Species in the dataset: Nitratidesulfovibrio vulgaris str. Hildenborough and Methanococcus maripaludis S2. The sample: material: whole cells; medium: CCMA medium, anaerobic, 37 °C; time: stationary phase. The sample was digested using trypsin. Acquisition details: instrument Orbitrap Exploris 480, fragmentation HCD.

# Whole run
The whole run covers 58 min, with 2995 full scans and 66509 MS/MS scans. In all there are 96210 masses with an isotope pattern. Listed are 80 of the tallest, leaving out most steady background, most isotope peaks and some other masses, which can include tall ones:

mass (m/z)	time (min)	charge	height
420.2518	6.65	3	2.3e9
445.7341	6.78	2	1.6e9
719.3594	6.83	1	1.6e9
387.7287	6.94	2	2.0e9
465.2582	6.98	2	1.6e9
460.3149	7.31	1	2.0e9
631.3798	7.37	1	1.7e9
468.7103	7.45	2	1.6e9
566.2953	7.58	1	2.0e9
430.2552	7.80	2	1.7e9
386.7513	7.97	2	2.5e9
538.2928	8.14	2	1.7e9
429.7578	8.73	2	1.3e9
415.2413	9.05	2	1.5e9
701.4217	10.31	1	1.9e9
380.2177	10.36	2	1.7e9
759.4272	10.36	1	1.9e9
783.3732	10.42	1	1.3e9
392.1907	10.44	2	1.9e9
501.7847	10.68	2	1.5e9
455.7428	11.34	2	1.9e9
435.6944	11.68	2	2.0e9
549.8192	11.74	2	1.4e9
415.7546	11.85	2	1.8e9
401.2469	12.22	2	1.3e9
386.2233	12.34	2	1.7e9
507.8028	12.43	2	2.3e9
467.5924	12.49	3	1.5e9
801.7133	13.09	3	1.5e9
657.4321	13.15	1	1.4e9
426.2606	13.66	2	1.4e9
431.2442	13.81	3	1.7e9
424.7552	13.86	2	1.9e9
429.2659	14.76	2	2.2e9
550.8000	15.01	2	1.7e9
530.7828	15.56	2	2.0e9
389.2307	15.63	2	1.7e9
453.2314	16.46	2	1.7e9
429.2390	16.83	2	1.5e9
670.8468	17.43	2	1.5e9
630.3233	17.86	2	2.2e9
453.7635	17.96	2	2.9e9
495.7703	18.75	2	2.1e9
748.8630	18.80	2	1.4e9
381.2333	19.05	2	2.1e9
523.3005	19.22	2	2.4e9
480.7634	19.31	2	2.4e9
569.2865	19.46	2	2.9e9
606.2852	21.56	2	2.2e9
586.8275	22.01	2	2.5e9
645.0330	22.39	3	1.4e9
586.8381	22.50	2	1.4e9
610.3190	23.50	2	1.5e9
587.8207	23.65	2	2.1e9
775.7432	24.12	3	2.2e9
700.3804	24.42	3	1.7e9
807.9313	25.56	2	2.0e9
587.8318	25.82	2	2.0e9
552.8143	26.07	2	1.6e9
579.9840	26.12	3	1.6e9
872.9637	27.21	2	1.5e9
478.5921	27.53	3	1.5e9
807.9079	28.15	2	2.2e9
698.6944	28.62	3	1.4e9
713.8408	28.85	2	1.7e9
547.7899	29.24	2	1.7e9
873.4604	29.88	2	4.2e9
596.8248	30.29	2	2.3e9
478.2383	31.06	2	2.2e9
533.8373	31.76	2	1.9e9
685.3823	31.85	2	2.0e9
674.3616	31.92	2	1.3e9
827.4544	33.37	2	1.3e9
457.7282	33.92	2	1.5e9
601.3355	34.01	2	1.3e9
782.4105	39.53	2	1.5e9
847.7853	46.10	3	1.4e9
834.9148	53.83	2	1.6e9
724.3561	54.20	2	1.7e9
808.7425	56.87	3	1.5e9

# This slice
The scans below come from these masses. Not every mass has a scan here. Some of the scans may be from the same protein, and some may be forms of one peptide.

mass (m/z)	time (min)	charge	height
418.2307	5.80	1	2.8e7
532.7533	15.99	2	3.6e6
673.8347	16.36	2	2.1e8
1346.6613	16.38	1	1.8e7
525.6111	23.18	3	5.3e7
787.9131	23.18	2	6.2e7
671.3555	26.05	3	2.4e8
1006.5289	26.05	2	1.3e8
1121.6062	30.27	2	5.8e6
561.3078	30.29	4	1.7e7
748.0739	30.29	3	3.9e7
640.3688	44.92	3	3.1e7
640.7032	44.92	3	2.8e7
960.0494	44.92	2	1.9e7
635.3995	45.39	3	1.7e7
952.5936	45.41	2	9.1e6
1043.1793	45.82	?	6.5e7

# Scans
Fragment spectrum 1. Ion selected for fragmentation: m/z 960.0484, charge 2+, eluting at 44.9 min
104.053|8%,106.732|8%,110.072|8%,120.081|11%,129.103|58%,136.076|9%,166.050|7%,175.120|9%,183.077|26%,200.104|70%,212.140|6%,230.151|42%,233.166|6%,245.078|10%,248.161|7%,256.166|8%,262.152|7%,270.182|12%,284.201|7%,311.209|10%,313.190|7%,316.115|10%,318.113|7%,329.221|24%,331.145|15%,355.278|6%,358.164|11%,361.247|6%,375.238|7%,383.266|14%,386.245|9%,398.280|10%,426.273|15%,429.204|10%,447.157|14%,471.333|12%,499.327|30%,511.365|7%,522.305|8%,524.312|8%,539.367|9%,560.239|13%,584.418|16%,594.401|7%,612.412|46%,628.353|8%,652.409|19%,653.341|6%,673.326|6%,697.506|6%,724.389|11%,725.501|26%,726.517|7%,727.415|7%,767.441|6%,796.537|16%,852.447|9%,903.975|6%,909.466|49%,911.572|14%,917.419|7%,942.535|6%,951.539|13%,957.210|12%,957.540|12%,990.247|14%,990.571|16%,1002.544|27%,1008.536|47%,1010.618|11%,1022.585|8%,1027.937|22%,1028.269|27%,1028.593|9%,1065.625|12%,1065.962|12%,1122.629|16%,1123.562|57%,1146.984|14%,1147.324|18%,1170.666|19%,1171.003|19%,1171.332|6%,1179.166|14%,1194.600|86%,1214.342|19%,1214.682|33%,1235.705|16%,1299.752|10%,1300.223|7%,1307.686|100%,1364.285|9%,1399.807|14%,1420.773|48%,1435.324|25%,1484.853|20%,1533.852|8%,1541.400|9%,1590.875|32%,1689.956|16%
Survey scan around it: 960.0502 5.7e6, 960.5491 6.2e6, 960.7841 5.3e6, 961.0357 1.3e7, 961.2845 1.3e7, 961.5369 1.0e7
Interpretation: TKVGLILADVGQAMFLSR - 0.99
From: Phosphoenolpyruvate synthase (DVU_1833, Q72B07, Nitratidesulfovibrio vulgaris)
Peaks accounted for:
y1 +R: 175.120
y2 +S: 262.152
y3 +L: 375.238
y4 +F: 522.305
y5 +M: 653.341
y6 +A: 724.389
y7 +Q: 852.447
y8 +G: 909.466
y9 +V: 1008.536
y10 +D: 1123.562
y11 +A: 1194.600
y12 +L: 1307.686
y13 +I: 1420.773
y14 +L: 1533.852
y15 +G: 1590.875
y16 +V: 1689.956
b2 +TK: 230.151
b3 +V: 329.221
b4 +G: 386.245
b5 +L: 499.327
b6 +I: 612.412
b7 +L: 725.501
b8 +A: 796.537
b9 +D: 911.572
b2-H2O: 212.140
b3-H2O: 311.209
b6-H2O: 594.401
a5: 471.333
a6: 584.418
a7: 697.506
parent-NH3²⁺: 951.539
internal QA: 200.104
internal VGL: 270.182
internal GLI: 284.201
internal QAM: 331.145
internal VGLI: 383.266
internal KVGL: 398.280
immonium M: 104.053
immonium F: 120.081

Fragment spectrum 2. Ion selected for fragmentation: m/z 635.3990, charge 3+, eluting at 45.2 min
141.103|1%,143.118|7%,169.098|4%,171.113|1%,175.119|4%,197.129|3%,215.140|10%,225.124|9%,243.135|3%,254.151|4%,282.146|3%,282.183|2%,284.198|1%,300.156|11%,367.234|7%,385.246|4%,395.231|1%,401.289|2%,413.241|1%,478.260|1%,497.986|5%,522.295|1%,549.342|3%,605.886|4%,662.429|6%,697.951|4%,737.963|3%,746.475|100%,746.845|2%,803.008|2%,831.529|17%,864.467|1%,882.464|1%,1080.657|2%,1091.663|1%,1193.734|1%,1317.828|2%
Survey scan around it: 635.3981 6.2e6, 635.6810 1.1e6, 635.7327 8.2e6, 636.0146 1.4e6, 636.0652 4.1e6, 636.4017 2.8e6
Interpretation: ELGIPAIIGIQRLEILR - 0.99
From: Phosphoenolpyruvate synthase (DVU_1833, Q72B07, Nitratidesulfovibrio vulgaris)
Peaks accounted for:
y1 +R: 175.119
y3 +IL: 401.289
y9²⁺: 549.342
y10²⁺ +I: 605.886
y11²⁺ +I: 662.429
y12²⁺ +A: 697.951
y13²⁺ +P: 746.475
y15²⁺ +GI: 831.529
b2 +EL: 243.135
b3 +G: 300.156
b4 +I: 413.241
y9-NH3: 1080.657
y10-NH3: 1193.734
y13-NH3²⁺: 737.963
b2-H2O: 225.124
b3-H2O: 282.146
b4-H2O: 395.231
a2: 215.140
a4: 385.246
internal PA-CO: 141.103
internal LG-CO: 143.118
internal PA: 169.098
internal LG: 171.113
internal IPA: 282.183
internal LGI: 284.198

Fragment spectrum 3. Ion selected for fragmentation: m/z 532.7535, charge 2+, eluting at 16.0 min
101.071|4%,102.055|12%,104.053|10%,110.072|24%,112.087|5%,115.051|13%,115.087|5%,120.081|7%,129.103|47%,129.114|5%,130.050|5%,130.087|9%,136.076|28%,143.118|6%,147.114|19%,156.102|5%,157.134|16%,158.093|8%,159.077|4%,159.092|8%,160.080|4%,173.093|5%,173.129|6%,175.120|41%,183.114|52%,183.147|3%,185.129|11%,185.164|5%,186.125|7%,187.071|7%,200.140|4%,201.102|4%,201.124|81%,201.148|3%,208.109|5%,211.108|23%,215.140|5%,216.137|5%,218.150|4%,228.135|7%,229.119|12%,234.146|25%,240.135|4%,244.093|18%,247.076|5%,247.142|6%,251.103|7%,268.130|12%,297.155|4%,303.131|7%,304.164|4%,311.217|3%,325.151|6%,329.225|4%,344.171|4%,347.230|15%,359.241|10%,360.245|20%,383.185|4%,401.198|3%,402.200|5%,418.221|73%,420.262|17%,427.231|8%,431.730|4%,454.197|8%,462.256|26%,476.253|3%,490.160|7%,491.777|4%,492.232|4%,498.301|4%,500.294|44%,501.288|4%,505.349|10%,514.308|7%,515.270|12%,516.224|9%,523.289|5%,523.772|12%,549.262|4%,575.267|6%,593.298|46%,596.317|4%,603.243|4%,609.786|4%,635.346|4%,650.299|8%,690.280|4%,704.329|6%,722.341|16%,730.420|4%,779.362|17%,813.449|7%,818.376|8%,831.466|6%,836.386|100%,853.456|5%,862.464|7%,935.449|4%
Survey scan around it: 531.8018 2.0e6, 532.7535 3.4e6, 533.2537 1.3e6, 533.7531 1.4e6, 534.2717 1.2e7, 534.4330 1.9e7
Interpretation: EVGGEMDLSK - 0.99
From: Phosphoenolpyruvate synthase (DVU_1833, Q72B07, Nitratidesulfovibrio vulgaris)
Peaks accounted for:
y1 +K: 147.114
y2 +S: 234.146
y3 +L: 347.230
y4 +D: 462.256
y5 +M: 593.298
y5²⁺: 297.155
y6 +E: 722.341
y7 +G: 779.362
y8 +G: 836.386
y9 +V: 935.449
b2 +EV: 229.119
b6: 603.243
y1-H2O: 129.103
y1-NH3: 130.087
y2-H2O: 216.137
y6-H2O: 704.329
y8-H2O: 818.376
b2-H2O: 211.108
b3-H2O: 268.130
b4-H2O: 325.151
b5-H2O: 454.197
a1: 102.055
a2: 201.124
internal GGE: 244.093
immonium M: 104.053

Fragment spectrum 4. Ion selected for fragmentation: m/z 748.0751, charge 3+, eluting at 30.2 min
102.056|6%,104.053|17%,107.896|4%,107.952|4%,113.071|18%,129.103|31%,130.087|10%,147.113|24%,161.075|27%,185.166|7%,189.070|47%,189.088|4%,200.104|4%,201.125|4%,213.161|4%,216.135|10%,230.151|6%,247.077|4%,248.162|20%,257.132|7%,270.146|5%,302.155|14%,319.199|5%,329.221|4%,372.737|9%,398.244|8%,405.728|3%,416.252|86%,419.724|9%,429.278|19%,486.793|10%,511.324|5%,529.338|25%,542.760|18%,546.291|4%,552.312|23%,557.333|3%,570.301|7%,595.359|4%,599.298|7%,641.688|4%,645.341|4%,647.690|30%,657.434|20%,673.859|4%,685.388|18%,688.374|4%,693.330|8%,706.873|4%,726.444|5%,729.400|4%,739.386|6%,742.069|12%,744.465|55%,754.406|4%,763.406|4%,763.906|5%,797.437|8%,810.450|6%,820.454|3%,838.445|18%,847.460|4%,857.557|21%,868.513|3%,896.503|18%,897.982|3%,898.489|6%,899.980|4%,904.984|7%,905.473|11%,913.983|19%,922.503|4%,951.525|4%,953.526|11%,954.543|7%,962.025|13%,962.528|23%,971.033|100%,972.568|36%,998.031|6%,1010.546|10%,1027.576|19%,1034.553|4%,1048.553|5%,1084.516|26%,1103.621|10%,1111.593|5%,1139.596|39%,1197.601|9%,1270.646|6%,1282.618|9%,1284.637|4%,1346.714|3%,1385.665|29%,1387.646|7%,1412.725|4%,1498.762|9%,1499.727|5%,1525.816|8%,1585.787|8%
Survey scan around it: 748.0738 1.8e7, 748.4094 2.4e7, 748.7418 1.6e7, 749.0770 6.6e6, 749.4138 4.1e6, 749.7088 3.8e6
Interpretation: GMLPLREVGGEMDLSKLPATK - 0.99
From: Phosphoenolpyruvate synthase (DVU_1833, Q72B07, Nitratidesulfovibrio vulgaris)
Peaks accounted for:
y1 +K: 147.113
y2 +T: 248.162
y3 +A: 319.199
y4 +P: 416.252
y5 +L: 529.338
y6 +K: 657.434
y6²⁺: 329.221
y7 +S: 744.465
y7²⁺: 372.737
y8 +L: 857.557
y8²⁺: 429.278
y9 +D: 972.568
y9²⁺: 486.793
y10 +M: 1103.621
y10²⁺: 552.312
y12²⁺ +GE: 645.341
y13 +G: 1346.714
y13²⁺: 673.859
y17²⁺: 922.503
y18²⁺ +P: 971.033
y18³⁺: 647.690
y19²⁺ +L: 1027.576
y19³⁺: 685.388
b2 +GM: 189.070
b3 +L: 302.155
b7: 797.437
b8 +V: 896.503
b9 +G: 953.526
b10 +G: 1010.546
b11 +E: 1139.596
b11²⁺: 570.301
b12 +M: 1270.646
b13 +D: 1385.665
b13²⁺: 693.330
b14 +L: 1498.762
b15 +S: 1585.787
b17²⁺ +KL: 913.983
b19²⁺ +PA: 998.031
b20²⁺ +T: 1048.553
y1-H2O: 129.103
y1-NH3: 130.087
y2-H2O: 230.151
y4-H2O: 398.244
y5-H2O: 511.324
y18-H2O²⁺: 962.025
y18-NH3²⁺: 962.528
b17-H2O²⁺: 904.984
b17-NH3²⁺: 905.473
a2: 161.075
a8: 868.513
a11: 1111.593
parent-H2O³⁺: 742.069
internal LS: 201.125
internal SK: 216.135
internal MD: 247.077
internal PAT: 270.146
internal PLREV: 595.359
immonium E: 102.056
immonium M: 104.053

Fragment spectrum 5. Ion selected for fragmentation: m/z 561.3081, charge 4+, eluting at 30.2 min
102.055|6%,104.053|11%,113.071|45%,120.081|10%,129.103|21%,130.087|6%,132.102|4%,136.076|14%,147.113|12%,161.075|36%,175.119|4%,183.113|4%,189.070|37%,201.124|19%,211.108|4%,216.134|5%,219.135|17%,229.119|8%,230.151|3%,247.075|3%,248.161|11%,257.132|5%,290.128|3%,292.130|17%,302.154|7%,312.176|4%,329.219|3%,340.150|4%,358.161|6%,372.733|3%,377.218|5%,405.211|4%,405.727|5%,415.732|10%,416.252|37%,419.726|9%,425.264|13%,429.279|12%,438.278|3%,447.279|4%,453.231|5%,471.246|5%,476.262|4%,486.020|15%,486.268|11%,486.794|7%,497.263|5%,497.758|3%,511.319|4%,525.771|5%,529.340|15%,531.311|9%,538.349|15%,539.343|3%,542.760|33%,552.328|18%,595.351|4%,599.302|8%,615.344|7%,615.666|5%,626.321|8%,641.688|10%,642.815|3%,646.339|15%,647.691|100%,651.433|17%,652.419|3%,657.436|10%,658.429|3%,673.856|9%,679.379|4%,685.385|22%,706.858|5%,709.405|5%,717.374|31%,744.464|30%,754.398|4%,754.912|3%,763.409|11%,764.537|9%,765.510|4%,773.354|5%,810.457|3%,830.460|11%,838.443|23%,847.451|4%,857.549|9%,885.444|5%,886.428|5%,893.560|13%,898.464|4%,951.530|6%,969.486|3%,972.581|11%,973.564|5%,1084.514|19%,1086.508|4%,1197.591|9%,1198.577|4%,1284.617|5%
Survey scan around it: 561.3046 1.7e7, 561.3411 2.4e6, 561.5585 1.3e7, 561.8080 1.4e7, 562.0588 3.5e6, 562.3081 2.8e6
Same neutral mass as scan 4, at another charge and at about the same time. Shared peaks include that scan's y7²⁺, y8, y8²⁺, y9, y9²⁺, y13²⁺, y18³⁺ and y19³⁺.
Interpretation: GMLPLREVGGEMDLSKLPATK - 0.99
From: Phosphoenolpyruvate synthase (DVU_1833, Q72B07, Nitratidesulfovibrio vulgaris)
Peaks accounted for:
y1 +K: 147.113
y2 +T: 248.161
y4 +PA: 416.252
y5 +L: 529.340
y6 +K: 657.436
y6²⁺: 329.219
y7 +S: 744.464
y7²⁺: 372.733
y8 +L: 857.549
y8²⁺: 429.279
y9 +D: 972.581
y9²⁺: 486.794
y13²⁺: 673.856
y17³⁺: 615.344
y18³⁺ +P: 647.691
y18⁴⁺: 486.020
y19³⁺ +L: 685.385
b2 +GM: 189.070
b3 +L: 302.154
y1-H2O: 129.103
y1-NH3: 130.087
y2-H2O: 230.151
b10-NH3²⁺: 497.263
a2: 161.075
immonium E: 102.055
immonium M: 104.053
y18⁴⁺ iso1: 486.268

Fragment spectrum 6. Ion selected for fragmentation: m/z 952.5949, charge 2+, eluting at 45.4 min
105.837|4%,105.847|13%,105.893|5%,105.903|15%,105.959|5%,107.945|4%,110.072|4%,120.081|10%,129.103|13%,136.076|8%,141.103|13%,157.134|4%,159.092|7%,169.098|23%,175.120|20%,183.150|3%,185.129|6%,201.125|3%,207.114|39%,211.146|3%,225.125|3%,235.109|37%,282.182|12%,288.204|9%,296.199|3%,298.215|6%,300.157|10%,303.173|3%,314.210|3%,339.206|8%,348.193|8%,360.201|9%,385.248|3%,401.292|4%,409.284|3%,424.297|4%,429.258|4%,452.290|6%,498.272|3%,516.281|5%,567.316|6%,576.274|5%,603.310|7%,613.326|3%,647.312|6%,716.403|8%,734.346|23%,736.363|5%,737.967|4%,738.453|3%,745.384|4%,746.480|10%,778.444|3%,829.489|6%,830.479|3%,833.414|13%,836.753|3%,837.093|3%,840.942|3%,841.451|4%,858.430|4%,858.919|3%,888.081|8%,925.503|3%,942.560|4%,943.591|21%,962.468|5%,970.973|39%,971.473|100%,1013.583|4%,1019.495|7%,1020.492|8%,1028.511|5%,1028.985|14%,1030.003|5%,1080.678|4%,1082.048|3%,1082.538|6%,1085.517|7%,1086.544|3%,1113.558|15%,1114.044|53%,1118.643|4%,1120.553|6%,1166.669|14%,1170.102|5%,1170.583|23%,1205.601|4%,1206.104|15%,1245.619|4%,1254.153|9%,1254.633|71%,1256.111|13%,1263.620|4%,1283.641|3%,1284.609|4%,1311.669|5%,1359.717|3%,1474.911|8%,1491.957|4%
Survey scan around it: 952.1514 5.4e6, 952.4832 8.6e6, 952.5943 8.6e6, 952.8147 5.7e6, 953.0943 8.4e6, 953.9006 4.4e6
Same neutral mass as scan 2, at another charge and at about the same time. Shared peaks include scan 2's b3, y1, y3 and y13²⁺.
Interpretation: ELGIPAIIGIQRLEILR - 0.90
From: Phosphoenolpyruvate synthase (DVU_1833, Q72B07, Nitratidesulfovibrio vulgaris)
Peaks accounted for:
y1 +R: 175.120
y2 +L: 288.204
y3 +I: 401.292
y13: 1491.957
y13²⁺: 746.480
y16²⁺ +LGI: 888.081
b3 +ELG: 300.157
y9-NH3: 1080.678
y13-NH3: 1474.911
y13-NH3²⁺: 737.967
b2-H2O: 225.125
parent-H2O²⁺: 943.591
Likely also present: LALMMPGADAPRPHFHVAVLDPAAQDAALLLAEDLR, charge 4, m/z 952.26; its peaks: b2 185.129, b3 298.215, b4 429.258, y6 716.403, y7 829.489, b10 971.473

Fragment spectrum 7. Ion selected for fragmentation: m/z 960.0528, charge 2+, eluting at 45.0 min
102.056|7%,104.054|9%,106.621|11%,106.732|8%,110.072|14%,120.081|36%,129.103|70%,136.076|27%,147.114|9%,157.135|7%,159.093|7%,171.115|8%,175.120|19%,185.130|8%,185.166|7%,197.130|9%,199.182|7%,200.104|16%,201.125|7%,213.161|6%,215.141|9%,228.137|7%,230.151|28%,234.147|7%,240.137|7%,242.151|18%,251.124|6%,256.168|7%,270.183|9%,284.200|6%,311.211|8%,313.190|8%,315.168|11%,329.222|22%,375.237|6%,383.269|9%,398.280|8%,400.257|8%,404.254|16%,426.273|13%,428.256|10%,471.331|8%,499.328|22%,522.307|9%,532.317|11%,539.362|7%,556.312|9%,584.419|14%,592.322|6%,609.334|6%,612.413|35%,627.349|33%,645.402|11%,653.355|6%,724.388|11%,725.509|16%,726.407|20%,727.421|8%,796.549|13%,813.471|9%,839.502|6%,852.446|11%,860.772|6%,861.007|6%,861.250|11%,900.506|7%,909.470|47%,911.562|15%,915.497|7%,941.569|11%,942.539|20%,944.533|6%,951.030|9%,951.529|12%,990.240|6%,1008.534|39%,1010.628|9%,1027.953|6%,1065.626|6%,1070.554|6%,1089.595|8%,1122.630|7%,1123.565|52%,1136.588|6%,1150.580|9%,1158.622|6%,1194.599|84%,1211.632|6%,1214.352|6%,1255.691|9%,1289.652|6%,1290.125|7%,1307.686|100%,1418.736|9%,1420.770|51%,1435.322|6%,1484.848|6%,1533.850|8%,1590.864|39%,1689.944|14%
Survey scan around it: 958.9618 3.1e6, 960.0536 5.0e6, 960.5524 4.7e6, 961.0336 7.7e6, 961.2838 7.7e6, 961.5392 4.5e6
Same precursor as scan 1 and at about the same time. Recurring here: scan 1's y9, y10, y11, y12, y13, y14, y15 and y16.
Interpretation: TKVGLILADVGQAMFLSR - 0.99
From: Phosphoenolpyruvate synthase (DVU_1833, Q72B07, Nitratidesulfovibrio vulgaris)
Peaks accounted for:
y1 +R: 175.120
y3 +LS: 375.237
y4 +F: 522.307
y5 +M: 653.355
y6 +A: 724.388
y7 +Q: 852.446
y8 +G: 909.470
y9 +V: 1008.534
y10 +D: 1123.565
y11 +A: 1194.599
y12 +L: 1307.686
y13 +I: 1420.770
y14 +L: 1533.850
y15 +G: 1590.864
y16 +V: 1689.944
b2 +TK: 230.151
b3 +V: 329.222
b5 +GL: 499.328
b6 +I: 612.413
b9 +LAD: 911.562
b10 +V: 1010.628
b3-H2O: 311.211
a5: 471.331
a6: 584.419
parent-NH3²⁺: 951.529
internal LA-CO: 157.135
internal GL: 171.115
internal LA: 185.130
internal QA: 200.104
internal LS: 201.125
internal VGL: 270.183
internal GLI: 284.200
internal VGLI: 383.269
internal KVGL: 398.280
immonium M: 104.054
immonium F: 120.081

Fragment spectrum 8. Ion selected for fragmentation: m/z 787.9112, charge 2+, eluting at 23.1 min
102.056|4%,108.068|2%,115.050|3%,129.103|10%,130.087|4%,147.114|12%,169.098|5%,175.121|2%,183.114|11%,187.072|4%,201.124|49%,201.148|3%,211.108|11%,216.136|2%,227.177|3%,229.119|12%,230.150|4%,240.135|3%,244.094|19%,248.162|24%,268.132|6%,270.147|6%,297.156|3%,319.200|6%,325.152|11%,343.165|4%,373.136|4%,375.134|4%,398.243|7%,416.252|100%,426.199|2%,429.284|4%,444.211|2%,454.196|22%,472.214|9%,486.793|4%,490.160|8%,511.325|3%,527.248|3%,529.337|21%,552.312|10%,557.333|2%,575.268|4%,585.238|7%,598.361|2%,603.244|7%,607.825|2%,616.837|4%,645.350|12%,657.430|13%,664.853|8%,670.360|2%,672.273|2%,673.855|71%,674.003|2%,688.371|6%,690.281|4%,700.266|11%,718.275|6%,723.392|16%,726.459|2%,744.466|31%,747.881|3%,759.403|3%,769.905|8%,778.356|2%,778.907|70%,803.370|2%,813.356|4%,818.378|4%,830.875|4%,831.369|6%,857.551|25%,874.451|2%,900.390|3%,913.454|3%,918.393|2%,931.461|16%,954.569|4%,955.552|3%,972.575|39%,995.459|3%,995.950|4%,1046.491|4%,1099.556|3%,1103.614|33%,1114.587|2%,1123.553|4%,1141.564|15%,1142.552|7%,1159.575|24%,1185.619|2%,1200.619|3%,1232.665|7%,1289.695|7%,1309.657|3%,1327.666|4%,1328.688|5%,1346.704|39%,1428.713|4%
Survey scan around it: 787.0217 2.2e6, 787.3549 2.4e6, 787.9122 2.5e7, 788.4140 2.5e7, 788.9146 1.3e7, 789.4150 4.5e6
Against scan 3, this peptide measures about 510.32 Da heavier. Recurring here: that scan's b2, b6 and y1. Shifted by that mass, divided by the ion's charge: scan 3's y2 to 744.466 (y7 here), y3 to 857.551 (y8 here), y4 to 972.575 (y9 here), y5 to 1103.614 (y10 here), y5²⁺ to 552.312 (y10²⁺ here).
Interpretation: EVGGEMDLSKLPATK - 0.99
From: Phosphoenolpyruvate synthase (DVU_1833, Q72B07, Nitratidesulfovibrio vulgaris)
Peaks accounted for:
y1 +K: 147.114
y2 +T: 248.162
y3 +A: 319.200
y4 +P: 416.252
y5 +L: 529.337
y6 +K: 657.430
y7 +S: 744.466
y8 +L: 857.551
y8²⁺: 429.284
y9 +D: 972.575
y9²⁺: 486.793
y10 +M: 1103.614
y10²⁺: 552.312
y11 +E: 1232.665
y11²⁺: 616.837
y12 +G: 1289.695
y12²⁺: 645.350
y13 +G: 1346.704
y13²⁺: 673.855
y14²⁺ +V: 723.392
b2 +EV: 229.119
b4 +GG: 343.165
b5 +E: 472.214
b6 +M: 603.244
b7 +D: 718.275
b8 +L: 831.369
b9 +S: 918.393
b10 +K: 1046.491
b11 +L: 1159.575
b13 +PA: 1327.666
b14 +T: 1428.713
y1-H2O: 129.103
y1-NH3: 130.087
y2-H2O: 230.150
y4-H2O: 398.243
y5-H2O: 511.325
y7-H2O: 726.459
y9-H2O: 954.569
y9-NH3: 955.552
y11-H2O²⁺: 607.825
y13-H2O: 1328.688
y13-H2O²⁺: 664.853
b2-H2O: 211.108
b3-H2O: 268.132
b4-H2O: 325.152
b5-H2O: 454.196
b6-H2O: 585.238
b7-H2O: 700.266
b8-H2O: 813.356
b9-H2O: 900.390
b11-H2O: 1141.564
b11-NH3: 1142.552
b13-H2O: 1309.657
a1: 102.056
a2: 201.124
a5: 444.211
a7: 690.281
a8: 803.370
parent-H2O²⁺: 778.907
internal GG: 115.050
internal PA: 169.098
internal GE: 187.072
internal SK: 216.136
internal GGE: 244.094
internal PAT: 270.147
internal GGEM: 375.134

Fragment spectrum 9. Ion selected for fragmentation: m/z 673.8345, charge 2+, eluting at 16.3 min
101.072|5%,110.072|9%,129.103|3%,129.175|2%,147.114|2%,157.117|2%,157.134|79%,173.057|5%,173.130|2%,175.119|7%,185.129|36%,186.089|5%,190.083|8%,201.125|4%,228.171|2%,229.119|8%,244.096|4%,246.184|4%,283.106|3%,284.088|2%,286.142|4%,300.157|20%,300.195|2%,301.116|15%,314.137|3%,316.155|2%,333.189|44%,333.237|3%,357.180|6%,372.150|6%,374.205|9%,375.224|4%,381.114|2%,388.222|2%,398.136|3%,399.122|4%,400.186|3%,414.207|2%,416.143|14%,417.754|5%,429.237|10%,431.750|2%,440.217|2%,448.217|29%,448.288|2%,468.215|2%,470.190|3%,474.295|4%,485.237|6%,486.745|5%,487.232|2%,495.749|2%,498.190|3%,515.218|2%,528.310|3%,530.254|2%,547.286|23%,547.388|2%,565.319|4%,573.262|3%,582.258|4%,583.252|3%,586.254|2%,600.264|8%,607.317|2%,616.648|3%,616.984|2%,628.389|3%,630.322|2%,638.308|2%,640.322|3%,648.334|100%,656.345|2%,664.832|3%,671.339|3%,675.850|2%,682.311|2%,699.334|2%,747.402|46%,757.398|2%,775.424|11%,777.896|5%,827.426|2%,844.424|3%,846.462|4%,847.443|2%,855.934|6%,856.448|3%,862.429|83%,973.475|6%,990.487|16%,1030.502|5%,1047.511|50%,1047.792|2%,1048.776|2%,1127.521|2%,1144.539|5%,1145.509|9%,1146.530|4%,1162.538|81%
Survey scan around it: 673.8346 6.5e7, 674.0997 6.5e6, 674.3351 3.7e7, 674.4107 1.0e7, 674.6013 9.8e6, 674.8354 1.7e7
Interpretation: ALDGQDVTVDGTR - 0.99
From: Phosphoenolpyruvate synthase (DVU_1833, Q72B07, Nitratidesulfovibrio vulgaris)
Peaks accounted for:
y1 +R: 175.119
y3 +GT: 333.189
y4 +D: 448.217
y5 +V: 547.286
y6 +T: 648.334
y7 +V: 747.402
y7²⁺: 374.205
y8 +D: 862.429
y9 +Q: 990.487
y9²⁺: 495.749
y10 +G: 1047.511
y11 +D: 1162.538
y12²⁺ +L: 638.308
b2 +AL: 185.129
b3 +D: 300.157
b4 +G: 357.180
b5 +Q: 485.237
b6 +D: 600.264
b7 +V: 699.334
y5-NH3: 530.254
y6-H2O: 630.322
y6-NH3²⁺: 316.155
y8-H2O: 844.424
y9-H2O²⁺: 486.745
y9-NH3²⁺: 487.232
y11-NH3: 1145.509
y11-NH3²⁺: 573.262
b5-NH3: 468.215
b6-H2O: 582.258
b7-NH3: 682.311
a2: 157.134
a7: 671.339
parent-H2O²⁺: 664.832
internal DG: 173.057
internal VT-CO: 173.130
internal GQ: 186.089
internal VT: 201.125
internal LD: 229.119
internal QD: 244.096
internal LDG: 286.142
internal VTV: 300.195
internal DGQ: 301.116
internal GQDV: 400.186
internal DGQD: 416.143
immonium Q: 101.072

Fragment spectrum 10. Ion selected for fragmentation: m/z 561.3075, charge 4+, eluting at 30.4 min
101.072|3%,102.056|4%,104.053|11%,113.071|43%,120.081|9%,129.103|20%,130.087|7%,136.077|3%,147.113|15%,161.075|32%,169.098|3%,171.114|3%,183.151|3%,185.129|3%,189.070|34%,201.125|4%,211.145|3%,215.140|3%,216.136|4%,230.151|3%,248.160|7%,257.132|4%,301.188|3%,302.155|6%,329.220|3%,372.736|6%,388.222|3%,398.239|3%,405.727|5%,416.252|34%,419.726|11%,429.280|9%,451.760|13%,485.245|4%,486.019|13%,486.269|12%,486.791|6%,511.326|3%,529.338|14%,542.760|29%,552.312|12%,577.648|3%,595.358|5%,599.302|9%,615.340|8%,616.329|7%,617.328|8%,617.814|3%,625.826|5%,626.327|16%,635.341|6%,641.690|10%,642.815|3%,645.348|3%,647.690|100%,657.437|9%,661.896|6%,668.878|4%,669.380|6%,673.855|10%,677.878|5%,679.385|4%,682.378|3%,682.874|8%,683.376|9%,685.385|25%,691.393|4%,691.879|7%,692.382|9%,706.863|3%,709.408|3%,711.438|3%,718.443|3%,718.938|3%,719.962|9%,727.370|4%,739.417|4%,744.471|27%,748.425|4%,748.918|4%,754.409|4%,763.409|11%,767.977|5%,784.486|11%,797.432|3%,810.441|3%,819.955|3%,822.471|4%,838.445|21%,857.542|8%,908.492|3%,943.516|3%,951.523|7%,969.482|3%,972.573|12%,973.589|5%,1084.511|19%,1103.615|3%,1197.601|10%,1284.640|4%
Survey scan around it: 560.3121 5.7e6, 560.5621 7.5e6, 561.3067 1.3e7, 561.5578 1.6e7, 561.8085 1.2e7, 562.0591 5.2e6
Same precursor as scan 5 and at about the same time. Shared peaks include that scan's y8²⁺, y9, y9²⁺, y13²⁺, y17³⁺, y18³⁺, y18⁴⁺ and y19³⁺.
Interpretation: GMLPLREVGGEMDLSKLPATK - 0.99
From: Phosphoenolpyruvate synthase (DVU_1833, Q72B07, Nitratidesulfovibrio vulgaris)
Peaks accounted for:
y1 +K: 147.113
y2 +T: 248.160
y4 +PA: 416.252
y5 +L: 529.338
y6 +K: 657.437
y6²⁺: 329.220
y7 +S: 744.471
y7²⁺: 372.736
y8 +L: 857.542
y8²⁺: 429.280
y9 +D: 972.573
y9²⁺: 486.791
y10 +M: 1103.615
y10²⁺: 552.312
y12²⁺ +GE: 645.348
y13²⁺ +G: 673.855
y16³⁺ +REV: 577.648
y17³⁺ +L: 615.340
y18³⁺ +P: 647.690
y18⁴⁺: 486.019
y19³⁺ +L: 685.385
b2 +GM: 189.070
b3 +L: 302.155
b7: 797.432
y1-H2O: 129.103
y1-NH3: 130.087
y2-H2O: 230.151
y3-H2O: 301.188
y4-H2O: 398.239
y5-H2O: 511.326
a2: 161.075
internal PA: 169.098
internal LP-CO: 183.151
internal LS: 201.125
internal LP: 211.145
internal SK: 216.136
internal PLREV: 595.358
immonium E: 102.056
immonium M: 104.053
y18⁴⁺ iso1: 486.269

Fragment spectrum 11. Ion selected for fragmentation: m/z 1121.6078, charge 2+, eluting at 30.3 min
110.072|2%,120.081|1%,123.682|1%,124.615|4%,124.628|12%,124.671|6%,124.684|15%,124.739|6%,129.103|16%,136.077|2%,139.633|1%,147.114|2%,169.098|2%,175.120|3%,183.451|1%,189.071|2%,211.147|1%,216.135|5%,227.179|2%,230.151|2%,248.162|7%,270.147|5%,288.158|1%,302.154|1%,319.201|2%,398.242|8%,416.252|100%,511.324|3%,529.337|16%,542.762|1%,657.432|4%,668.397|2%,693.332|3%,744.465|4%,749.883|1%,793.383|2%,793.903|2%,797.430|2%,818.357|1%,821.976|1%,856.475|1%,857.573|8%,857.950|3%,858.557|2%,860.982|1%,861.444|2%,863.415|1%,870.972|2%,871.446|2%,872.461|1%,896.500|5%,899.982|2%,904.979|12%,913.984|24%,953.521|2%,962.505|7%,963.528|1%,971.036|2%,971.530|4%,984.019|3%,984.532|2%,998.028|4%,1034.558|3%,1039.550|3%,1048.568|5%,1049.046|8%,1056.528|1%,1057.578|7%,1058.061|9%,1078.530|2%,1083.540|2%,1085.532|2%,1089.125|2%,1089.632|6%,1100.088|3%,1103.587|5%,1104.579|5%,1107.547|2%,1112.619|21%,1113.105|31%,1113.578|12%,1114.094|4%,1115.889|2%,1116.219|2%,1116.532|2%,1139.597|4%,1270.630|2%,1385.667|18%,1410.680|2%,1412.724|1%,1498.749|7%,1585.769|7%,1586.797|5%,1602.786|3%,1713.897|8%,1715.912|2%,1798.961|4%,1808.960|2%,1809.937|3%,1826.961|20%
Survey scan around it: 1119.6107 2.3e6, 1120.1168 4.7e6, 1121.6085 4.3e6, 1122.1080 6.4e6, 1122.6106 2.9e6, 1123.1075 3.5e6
The same neutral mass as scan 10, at another charge and at about the same time. Recurring here: scan 10's b3, b7, y1, y2, y4, y5, y6 and y7.
Interpretation: GMLPLREVGGEMDLSKLPATK - 0.99
From: Phosphoenolpyruvate synthase (DVU_1833, Q72B07, Nitratidesulfovibrio vulgaris)
Peaks accounted for:
y1 +K: 147.114
y2 +T: 248.162
y3 +A: 319.201
y4 +P: 416.252
y5 +L: 529.337
y6 +K: 657.432
y7 +S: 744.465
y18²⁺: 971.036
b2 +GM: 189.071
b3 +L: 302.154
b6 +PLR: 668.397
b7 +E: 797.430
b8 +V: 896.500
b9 +G: 953.521
b11 +GE: 1139.597
b12 +M: 1270.630
b13 +D: 1385.667
b13²⁺: 693.332
b14 +L: 1498.749
b14²⁺: 749.883
b15 +S: 1585.769
b15²⁺: 793.383
b16 +K: 1713.897
b17 +L: 1826.961
b17²⁺: 913.984
b18²⁺ +P: 962.505
b19²⁺ +A: 998.028
b20²⁺ +T: 1048.568
y1-H2O: 129.103
y2-H2O: 230.151
y4-H2O: 398.242
y5-H2O: 511.324
b17-H2O: 1808.960
b17-NH3: 1809.937
b17-H2O²⁺: 904.979
b20-H2O²⁺: 1039.550
a17: 1798.961
parent-NH3²⁺: 1113.105
internal PA: 169.098
internal LP: 211.147
internal SK: 216.135
internal PAT: 270.147
y18²⁺ iso1: 971.530

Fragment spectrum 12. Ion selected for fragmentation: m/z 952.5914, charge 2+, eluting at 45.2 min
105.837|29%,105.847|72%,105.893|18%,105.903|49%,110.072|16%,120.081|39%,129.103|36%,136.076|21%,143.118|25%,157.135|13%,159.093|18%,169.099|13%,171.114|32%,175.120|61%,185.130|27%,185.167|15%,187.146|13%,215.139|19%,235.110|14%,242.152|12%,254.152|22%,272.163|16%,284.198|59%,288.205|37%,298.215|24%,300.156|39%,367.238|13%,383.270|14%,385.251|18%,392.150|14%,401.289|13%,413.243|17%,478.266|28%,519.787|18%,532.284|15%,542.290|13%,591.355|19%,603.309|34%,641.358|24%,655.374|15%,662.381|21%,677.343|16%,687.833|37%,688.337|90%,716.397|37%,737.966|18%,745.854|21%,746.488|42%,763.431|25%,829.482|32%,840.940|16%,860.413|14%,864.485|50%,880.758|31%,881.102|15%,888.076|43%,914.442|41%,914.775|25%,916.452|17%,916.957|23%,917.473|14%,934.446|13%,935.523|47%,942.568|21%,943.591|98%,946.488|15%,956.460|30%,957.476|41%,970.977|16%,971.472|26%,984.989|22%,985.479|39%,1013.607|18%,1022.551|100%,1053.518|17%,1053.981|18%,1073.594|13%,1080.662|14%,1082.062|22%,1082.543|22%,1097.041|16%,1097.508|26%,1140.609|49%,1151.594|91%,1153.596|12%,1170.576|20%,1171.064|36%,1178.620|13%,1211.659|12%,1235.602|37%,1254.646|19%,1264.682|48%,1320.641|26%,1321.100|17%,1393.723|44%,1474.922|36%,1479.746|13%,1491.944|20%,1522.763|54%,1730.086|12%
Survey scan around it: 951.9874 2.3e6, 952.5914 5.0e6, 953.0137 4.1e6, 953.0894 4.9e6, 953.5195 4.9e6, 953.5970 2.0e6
Same neutral mass as scan 2, at another charge and at about the same time. Recurring here: that scan's b3, b4, y1 and y3.
Interpretation: ELGIPAIIGIQRLEILR - 0.90
From: Phosphoenolpyruvate synthase (DVU_1833, Q72B07, Nitratidesulfovibrio vulgaris)
Peaks accounted for:
y1 +R: 175.120
y2 +L: 288.205
y3 +I: 401.289
y13: 1491.944
y16²⁺ +LGI: 888.076
b3 +ELG: 300.156
b4 +I: 413.243
y9-NH3: 1080.662
y13-NH3: 1474.922
y13-NH3²⁺: 737.966
a2: 215.139
a3: 272.163
parent-H2O²⁺: 943.591
Likely also present: LALMMPGADAPRPHFHVAVLDPAAQDAALLLAEDLR, charge 4, m/z 952.26; its peaks: b2 185.130, b3 298.215, y5 603.309, y6 716.397, y7 829.482, y8 942.568, b10 971.472, y9 1013.607

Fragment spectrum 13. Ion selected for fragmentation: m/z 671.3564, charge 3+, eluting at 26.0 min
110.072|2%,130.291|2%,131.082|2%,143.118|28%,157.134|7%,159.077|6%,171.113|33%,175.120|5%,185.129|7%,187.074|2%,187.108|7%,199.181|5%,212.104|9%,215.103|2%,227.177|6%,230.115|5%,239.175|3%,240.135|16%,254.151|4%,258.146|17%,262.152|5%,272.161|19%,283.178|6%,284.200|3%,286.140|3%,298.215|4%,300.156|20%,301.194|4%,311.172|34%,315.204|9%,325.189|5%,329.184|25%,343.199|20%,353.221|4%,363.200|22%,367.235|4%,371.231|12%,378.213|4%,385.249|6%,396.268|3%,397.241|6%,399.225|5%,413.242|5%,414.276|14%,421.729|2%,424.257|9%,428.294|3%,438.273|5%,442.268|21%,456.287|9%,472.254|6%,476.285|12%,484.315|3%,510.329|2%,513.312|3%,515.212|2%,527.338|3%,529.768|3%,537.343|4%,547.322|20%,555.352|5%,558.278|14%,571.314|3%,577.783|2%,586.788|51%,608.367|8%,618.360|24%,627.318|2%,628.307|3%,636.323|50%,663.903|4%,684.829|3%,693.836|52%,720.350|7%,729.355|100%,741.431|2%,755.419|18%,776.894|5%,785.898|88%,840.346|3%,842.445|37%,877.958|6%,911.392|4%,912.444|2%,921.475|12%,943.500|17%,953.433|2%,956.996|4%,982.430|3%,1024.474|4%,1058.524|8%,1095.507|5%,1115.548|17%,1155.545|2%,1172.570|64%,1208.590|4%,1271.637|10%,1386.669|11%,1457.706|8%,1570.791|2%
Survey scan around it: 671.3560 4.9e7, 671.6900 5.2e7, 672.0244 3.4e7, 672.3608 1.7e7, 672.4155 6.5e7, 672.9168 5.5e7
Interpretation: VASAILADVGGDTSHAAITSR - 0.99
From: Phosphoenolpyruvate synthase (DVU_1833, Q72B07, Nitratidesulfovibrio vulgaris)
Peaks accounted for:
y1 +R: 175.120
y2 +S: 262.152
y3 +T: 363.200
y4 +I: 476.285
y5 +A: 547.322
y6 +A: 618.360
y7 +H: 755.419
y7²⁺: 378.213
y8 +S: 842.445
y8²⁺: 421.729
y9 +T: 943.500
y9²⁺: 472.254
y10 +D: 1058.524
y10²⁺: 529.768
y11 +G: 1115.548
y11²⁺: 558.278
y12 +G: 1172.570
y12²⁺: 586.788
y13 +V: 1271.637
y13²⁺: 636.323
y14 +D: 1386.669
y14²⁺: 693.836
y15 +A: 1457.706
y15²⁺: 729.355
y16 +L: 1570.791
y16²⁺: 785.898
y18²⁺ +AI: 877.958
y19²⁺ +S: 921.475
y20²⁺ +A: 956.996
b2 +VA: 171.113
b3 +S: 258.146
b4 +A: 329.184
b5 +I: 442.268
b6 +L: 555.352
y12-NH3: 1155.545
y12-H2O²⁺: 577.783
y13-H2O²⁺: 627.318
y14-H2O²⁺: 684.829
y15-H2O²⁺: 720.350
y16-H2O²⁺: 776.894
b3-H2O: 240.135
b4-H2O: 311.172
b5-H2O: 424.257
b6-H2O: 537.343
a2: 143.118
a5: 414.276
internal AS-CO: 131.082
internal AI-CO: 157.134
internal AS: 159.077
internal AI: 185.129
internal AD: 187.074
internal DV-CO: 187.108
internal IL-CO: 199.181
internal ASA-H2O: 212.104
internal DV: 215.103
internal IL: 227.177
internal ASA: 230.115
internal SAI-H2O: 254.151
internal SAI: 272.161
internal ADV: 286.140
internal AIL: 298.215
internal LAD: 300.156
internal ASAI: 343.199
internal SAIL: 385.249
internal LADV: 399.225
internal ILAD: 413.242
immonium H: 110.072

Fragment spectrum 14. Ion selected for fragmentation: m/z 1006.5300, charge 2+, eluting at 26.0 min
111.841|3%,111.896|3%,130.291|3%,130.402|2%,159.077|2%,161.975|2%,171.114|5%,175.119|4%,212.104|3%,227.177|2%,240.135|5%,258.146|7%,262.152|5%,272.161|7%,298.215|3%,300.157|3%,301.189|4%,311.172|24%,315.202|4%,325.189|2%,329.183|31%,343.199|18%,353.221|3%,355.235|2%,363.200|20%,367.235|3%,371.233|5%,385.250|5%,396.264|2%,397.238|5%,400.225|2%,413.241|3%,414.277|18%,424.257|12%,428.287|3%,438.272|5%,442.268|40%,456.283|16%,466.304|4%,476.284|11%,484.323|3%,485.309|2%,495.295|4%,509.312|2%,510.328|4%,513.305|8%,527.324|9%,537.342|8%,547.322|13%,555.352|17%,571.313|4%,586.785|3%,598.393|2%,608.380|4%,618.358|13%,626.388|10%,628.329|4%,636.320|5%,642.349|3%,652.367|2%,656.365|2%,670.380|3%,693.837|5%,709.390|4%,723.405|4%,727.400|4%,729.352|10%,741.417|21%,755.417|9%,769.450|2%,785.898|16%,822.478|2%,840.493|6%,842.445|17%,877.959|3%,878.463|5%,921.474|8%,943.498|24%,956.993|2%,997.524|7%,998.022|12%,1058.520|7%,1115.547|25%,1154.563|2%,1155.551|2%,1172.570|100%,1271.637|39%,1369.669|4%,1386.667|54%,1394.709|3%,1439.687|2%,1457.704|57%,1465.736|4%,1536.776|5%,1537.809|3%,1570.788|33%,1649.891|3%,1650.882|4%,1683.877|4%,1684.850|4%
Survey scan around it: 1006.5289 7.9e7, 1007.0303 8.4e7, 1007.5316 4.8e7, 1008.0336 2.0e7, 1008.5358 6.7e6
Same neutral mass as scan 13, in a different charge state and at about the same time. The peaks in common include that scan's y14²⁺, y15, y15²⁺, y16, y16²⁺, y18²⁺, y19²⁺ and y20²⁺.
Interpretation: VASAILADVGGDTSHAAITSR - 0.99
From: Phosphoenolpyruvate synthase (DVU_1833, Q72B07, Nitratidesulfovibrio vulgaris)
Peaks accounted for:
y1 +R: 175.119
y2 +S: 262.152
y3 +T: 363.200
y4 +I: 476.284
y5 +A: 547.322
y6 +A: 618.358
y7 +H: 755.417
y8 +S: 842.445
y9 +T: 943.498
y10 +D: 1058.520
y11 +G: 1115.547
y12 +G: 1172.570
y12²⁺: 586.785
y13 +V: 1271.637
y13²⁺: 636.320
y14 +D: 1386.667
y14²⁺: 693.837
y15 +A: 1457.704
y15²⁺: 729.352
y16 +L: 1570.788
y16²⁺: 785.898
y17 +I: 1683.877
y18²⁺ +A: 877.959
y19²⁺ +S: 921.474
y20²⁺ +A: 956.993
b2 +VA: 171.114
b3 +S: 258.146
b4 +A: 329.183
b5 +I: 442.268
b6 +L: 555.352
b7 +A: 626.388
b8 +D: 741.417
b9 +V: 840.493
b16: 1465.736
b17 +A: 1536.776
y12-H2O: 1154.563
y12-NH3: 1155.551
y15-H2O: 1439.687
b3-H2O: 240.135
b4-H2O: 311.172
b5-H2O: 424.257
b6-H2O: 537.342
b7-H2O: 608.380
b8-H2O: 723.405
b9-H2O: 822.478
a4: 301.189
a7: 598.393
parent-H2O²⁺: 997.524
parent-NH3²⁺: 998.022
internal AS: 159.077
internal IL: 227.177
internal SAI: 272.161
internal AIL: 298.215
internal LAD: 300.157
internal ASAI: 343.199
internal ILAD: 413.241
y18²⁺ iso1: 878.463

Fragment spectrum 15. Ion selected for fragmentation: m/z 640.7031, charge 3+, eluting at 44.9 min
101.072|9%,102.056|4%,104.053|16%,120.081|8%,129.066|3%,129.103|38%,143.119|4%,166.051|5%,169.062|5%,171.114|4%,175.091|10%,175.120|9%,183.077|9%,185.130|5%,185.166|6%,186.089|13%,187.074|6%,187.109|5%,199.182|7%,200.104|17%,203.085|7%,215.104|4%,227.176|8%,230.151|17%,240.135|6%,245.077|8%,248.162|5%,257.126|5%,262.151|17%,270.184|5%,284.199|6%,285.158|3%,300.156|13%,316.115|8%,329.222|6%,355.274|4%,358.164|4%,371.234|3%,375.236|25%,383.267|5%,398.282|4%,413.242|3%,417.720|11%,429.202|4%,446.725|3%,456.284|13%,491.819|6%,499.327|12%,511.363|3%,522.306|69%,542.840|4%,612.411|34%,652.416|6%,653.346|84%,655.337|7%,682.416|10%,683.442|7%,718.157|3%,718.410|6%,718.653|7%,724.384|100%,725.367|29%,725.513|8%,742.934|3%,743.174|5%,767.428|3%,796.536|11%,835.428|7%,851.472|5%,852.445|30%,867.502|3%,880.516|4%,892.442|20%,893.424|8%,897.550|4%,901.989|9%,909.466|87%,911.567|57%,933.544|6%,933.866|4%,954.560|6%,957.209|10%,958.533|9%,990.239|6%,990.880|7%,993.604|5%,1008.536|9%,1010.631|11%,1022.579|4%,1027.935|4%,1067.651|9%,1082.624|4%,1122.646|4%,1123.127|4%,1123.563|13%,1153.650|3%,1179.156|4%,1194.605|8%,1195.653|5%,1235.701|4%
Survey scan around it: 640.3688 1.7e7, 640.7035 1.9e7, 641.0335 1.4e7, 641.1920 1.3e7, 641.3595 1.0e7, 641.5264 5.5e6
Interpretation: TKVGLILADVGQAMFLSR as its M+1 isotope - 0.99
From: Phosphoenolpyruvate synthase (DVU_1833, Q72B07, Nitratidesulfovibrio vulgaris)
Peaks accounted for:
y1 +R: 175.120
y2 +S: 262.151
y3 +L: 375.236
y4 +F: 522.306
y5 +M: 653.346
y6 +A: 724.384
y7 +Q: 852.445
y8 +G: 909.466
y9 +V: 1008.536
y10 +D: 1123.563
y11 +A: 1194.605
y14²⁺ +LIL: 767.428
b2 +TK: 230.151
b3 +V: 329.222
b5 +GL: 499.327
b6 +I: 612.411
b8 +LA: 796.536
b9 +D: 911.567
b9²⁺: 456.284
b10 +V: 1010.631
b11 +G: 1067.651
y7-H2O²⁺: 417.720
y8-NH3: 892.442
y8-NH3²⁺: 446.725
b10-NH3: 993.604
internal GL-CO: 143.119
internal GL: 171.114
internal AM-CO: 175.091
internal LA: 185.130
internal GQ: 186.089
internal AD: 187.074
internal DV-CO: 187.109
internal LI-CO: 199.182
internal QA: 200.104
internal AM: 203.085
internal DV: 215.104
internal LI: 227.176
internal GQA: 257.126
internal VGL: 270.184
internal GLI: 284.199
internal VGQ: 285.158
internal LAD: 300.156
internal VGLI: 383.267
internal KVGL: 398.282
internal ILAD: 413.242
immonium Q: 101.072
immonium M: 104.053
immonium F: 120.081

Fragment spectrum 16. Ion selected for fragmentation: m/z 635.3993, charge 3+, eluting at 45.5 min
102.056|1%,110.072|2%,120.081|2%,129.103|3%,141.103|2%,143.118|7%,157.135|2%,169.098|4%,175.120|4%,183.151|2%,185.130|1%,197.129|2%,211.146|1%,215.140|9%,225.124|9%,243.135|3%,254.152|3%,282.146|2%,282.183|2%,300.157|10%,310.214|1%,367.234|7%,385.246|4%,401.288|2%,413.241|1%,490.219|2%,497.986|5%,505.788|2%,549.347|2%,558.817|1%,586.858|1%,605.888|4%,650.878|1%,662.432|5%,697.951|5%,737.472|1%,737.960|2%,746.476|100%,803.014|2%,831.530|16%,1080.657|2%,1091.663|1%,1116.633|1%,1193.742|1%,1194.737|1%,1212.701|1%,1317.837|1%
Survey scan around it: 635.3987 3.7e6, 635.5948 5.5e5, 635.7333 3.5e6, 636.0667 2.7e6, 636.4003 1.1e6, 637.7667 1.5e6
The same neutral mass as scan 6, at another charge and at about the same time. Recurring here: that scan's b3, y1, y3 and y13²⁺.
Interpretation: ELGIPAIIGIQRLEILR - 0.99
From: Phosphoenolpyruvate synthase (DVU_1833, Q72B07, Nitratidesulfovibrio vulgaris)
Peaks accounted for:
y1 +R: 175.120
y3 +IL: 401.288
y9²⁺: 549.347
y10²⁺ +I: 605.888
y11²⁺ +I: 662.432
y12²⁺ +A: 697.951
y13²⁺ +P: 746.476
y14²⁺ +I: 803.014
y15²⁺ +G: 831.530
b2 +EL: 243.135
b3 +G: 300.157
b4 +I: 413.241
y9-NH3: 1080.657
y10-NH3: 1193.742
y13-H2O²⁺: 737.472
y13-NH3²⁺: 737.960
b2-H2O: 225.124
b3-H2O: 282.146
a1: 102.056
a2: 215.140
a4: 385.246
internal PA-CO: 141.103
internal AI-CO: 157.135
internal PA: 169.098
internal IP-CO: 183.151
internal AI: 185.130
internal IP: 211.146
internal IPA: 282.183
y10-NH3 iso1: 1194.737

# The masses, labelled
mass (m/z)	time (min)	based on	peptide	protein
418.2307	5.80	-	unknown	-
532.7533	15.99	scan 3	EVGGEMDLSK	Phosphoenolpyruvate synthase (Q72B07)
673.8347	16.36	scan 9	ALDGQDVTVDGTR	Phosphoenolpyruvate synthase (Q72B07)
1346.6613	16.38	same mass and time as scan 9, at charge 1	ALDGQDVTVDGTR	Phosphoenolpyruvate synthase (Q72B07)
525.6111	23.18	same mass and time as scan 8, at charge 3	EVGGEMDLSKLPATK	Phosphoenolpyruvate synthase (Q72B07)
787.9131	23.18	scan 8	EVGGEMDLSKLPATK	Phosphoenolpyruvate synthase (Q72B07)
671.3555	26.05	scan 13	VASAILADVGGDTSHAAITSR	Phosphoenolpyruvate synthase (Q72B07)
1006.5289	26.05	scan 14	VASAILADVGGDTSHAAITSR	Phosphoenolpyruvate synthase (Q72B07)
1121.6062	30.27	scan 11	GMLPLREVGGEMDLSKLPATK	Phosphoenolpyruvate synthase (Q72B07)
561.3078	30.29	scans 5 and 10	GMLPLREVGGEMDLSKLPATK	Phosphoenolpyruvate synthase (Q72B07)
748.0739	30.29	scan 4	GMLPLREVGGEMDLSKLPATK	Phosphoenolpyruvate synthase (Q72B07)
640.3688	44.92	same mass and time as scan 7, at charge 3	TKVGLILADVGQAMFLSR	Phosphoenolpyruvate synthase (Q72B07)
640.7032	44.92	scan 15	TKVGLILADVGQAMFLSR as its M+1 isotope	Phosphoenolpyruvate synthase (Q72B07)
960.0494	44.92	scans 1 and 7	TKVGLILADVGQAMFLSR	Phosphoenolpyruvate synthase (Q72B07)
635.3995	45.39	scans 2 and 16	ELGIPAIIGIQRLEILR	Phosphoenolpyruvate synthase (Q72B07)
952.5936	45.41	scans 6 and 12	ELGIPAIIGIQRLEILR	Phosphoenolpyruvate synthase (Q72B07)
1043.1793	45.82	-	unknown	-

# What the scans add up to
- Scans 1, 2, 3, 4, 5, 6, 7, 8, 9, 10, 11, 12, 13, 14, 15 and 16: 7 peptides of Phosphoenolpyruvate synthase (DVU_1833, Q72B07, Nitratidesulfovibrio vulgaris). These scans cover residues 513-563 and 569-607 of its 1191 residues.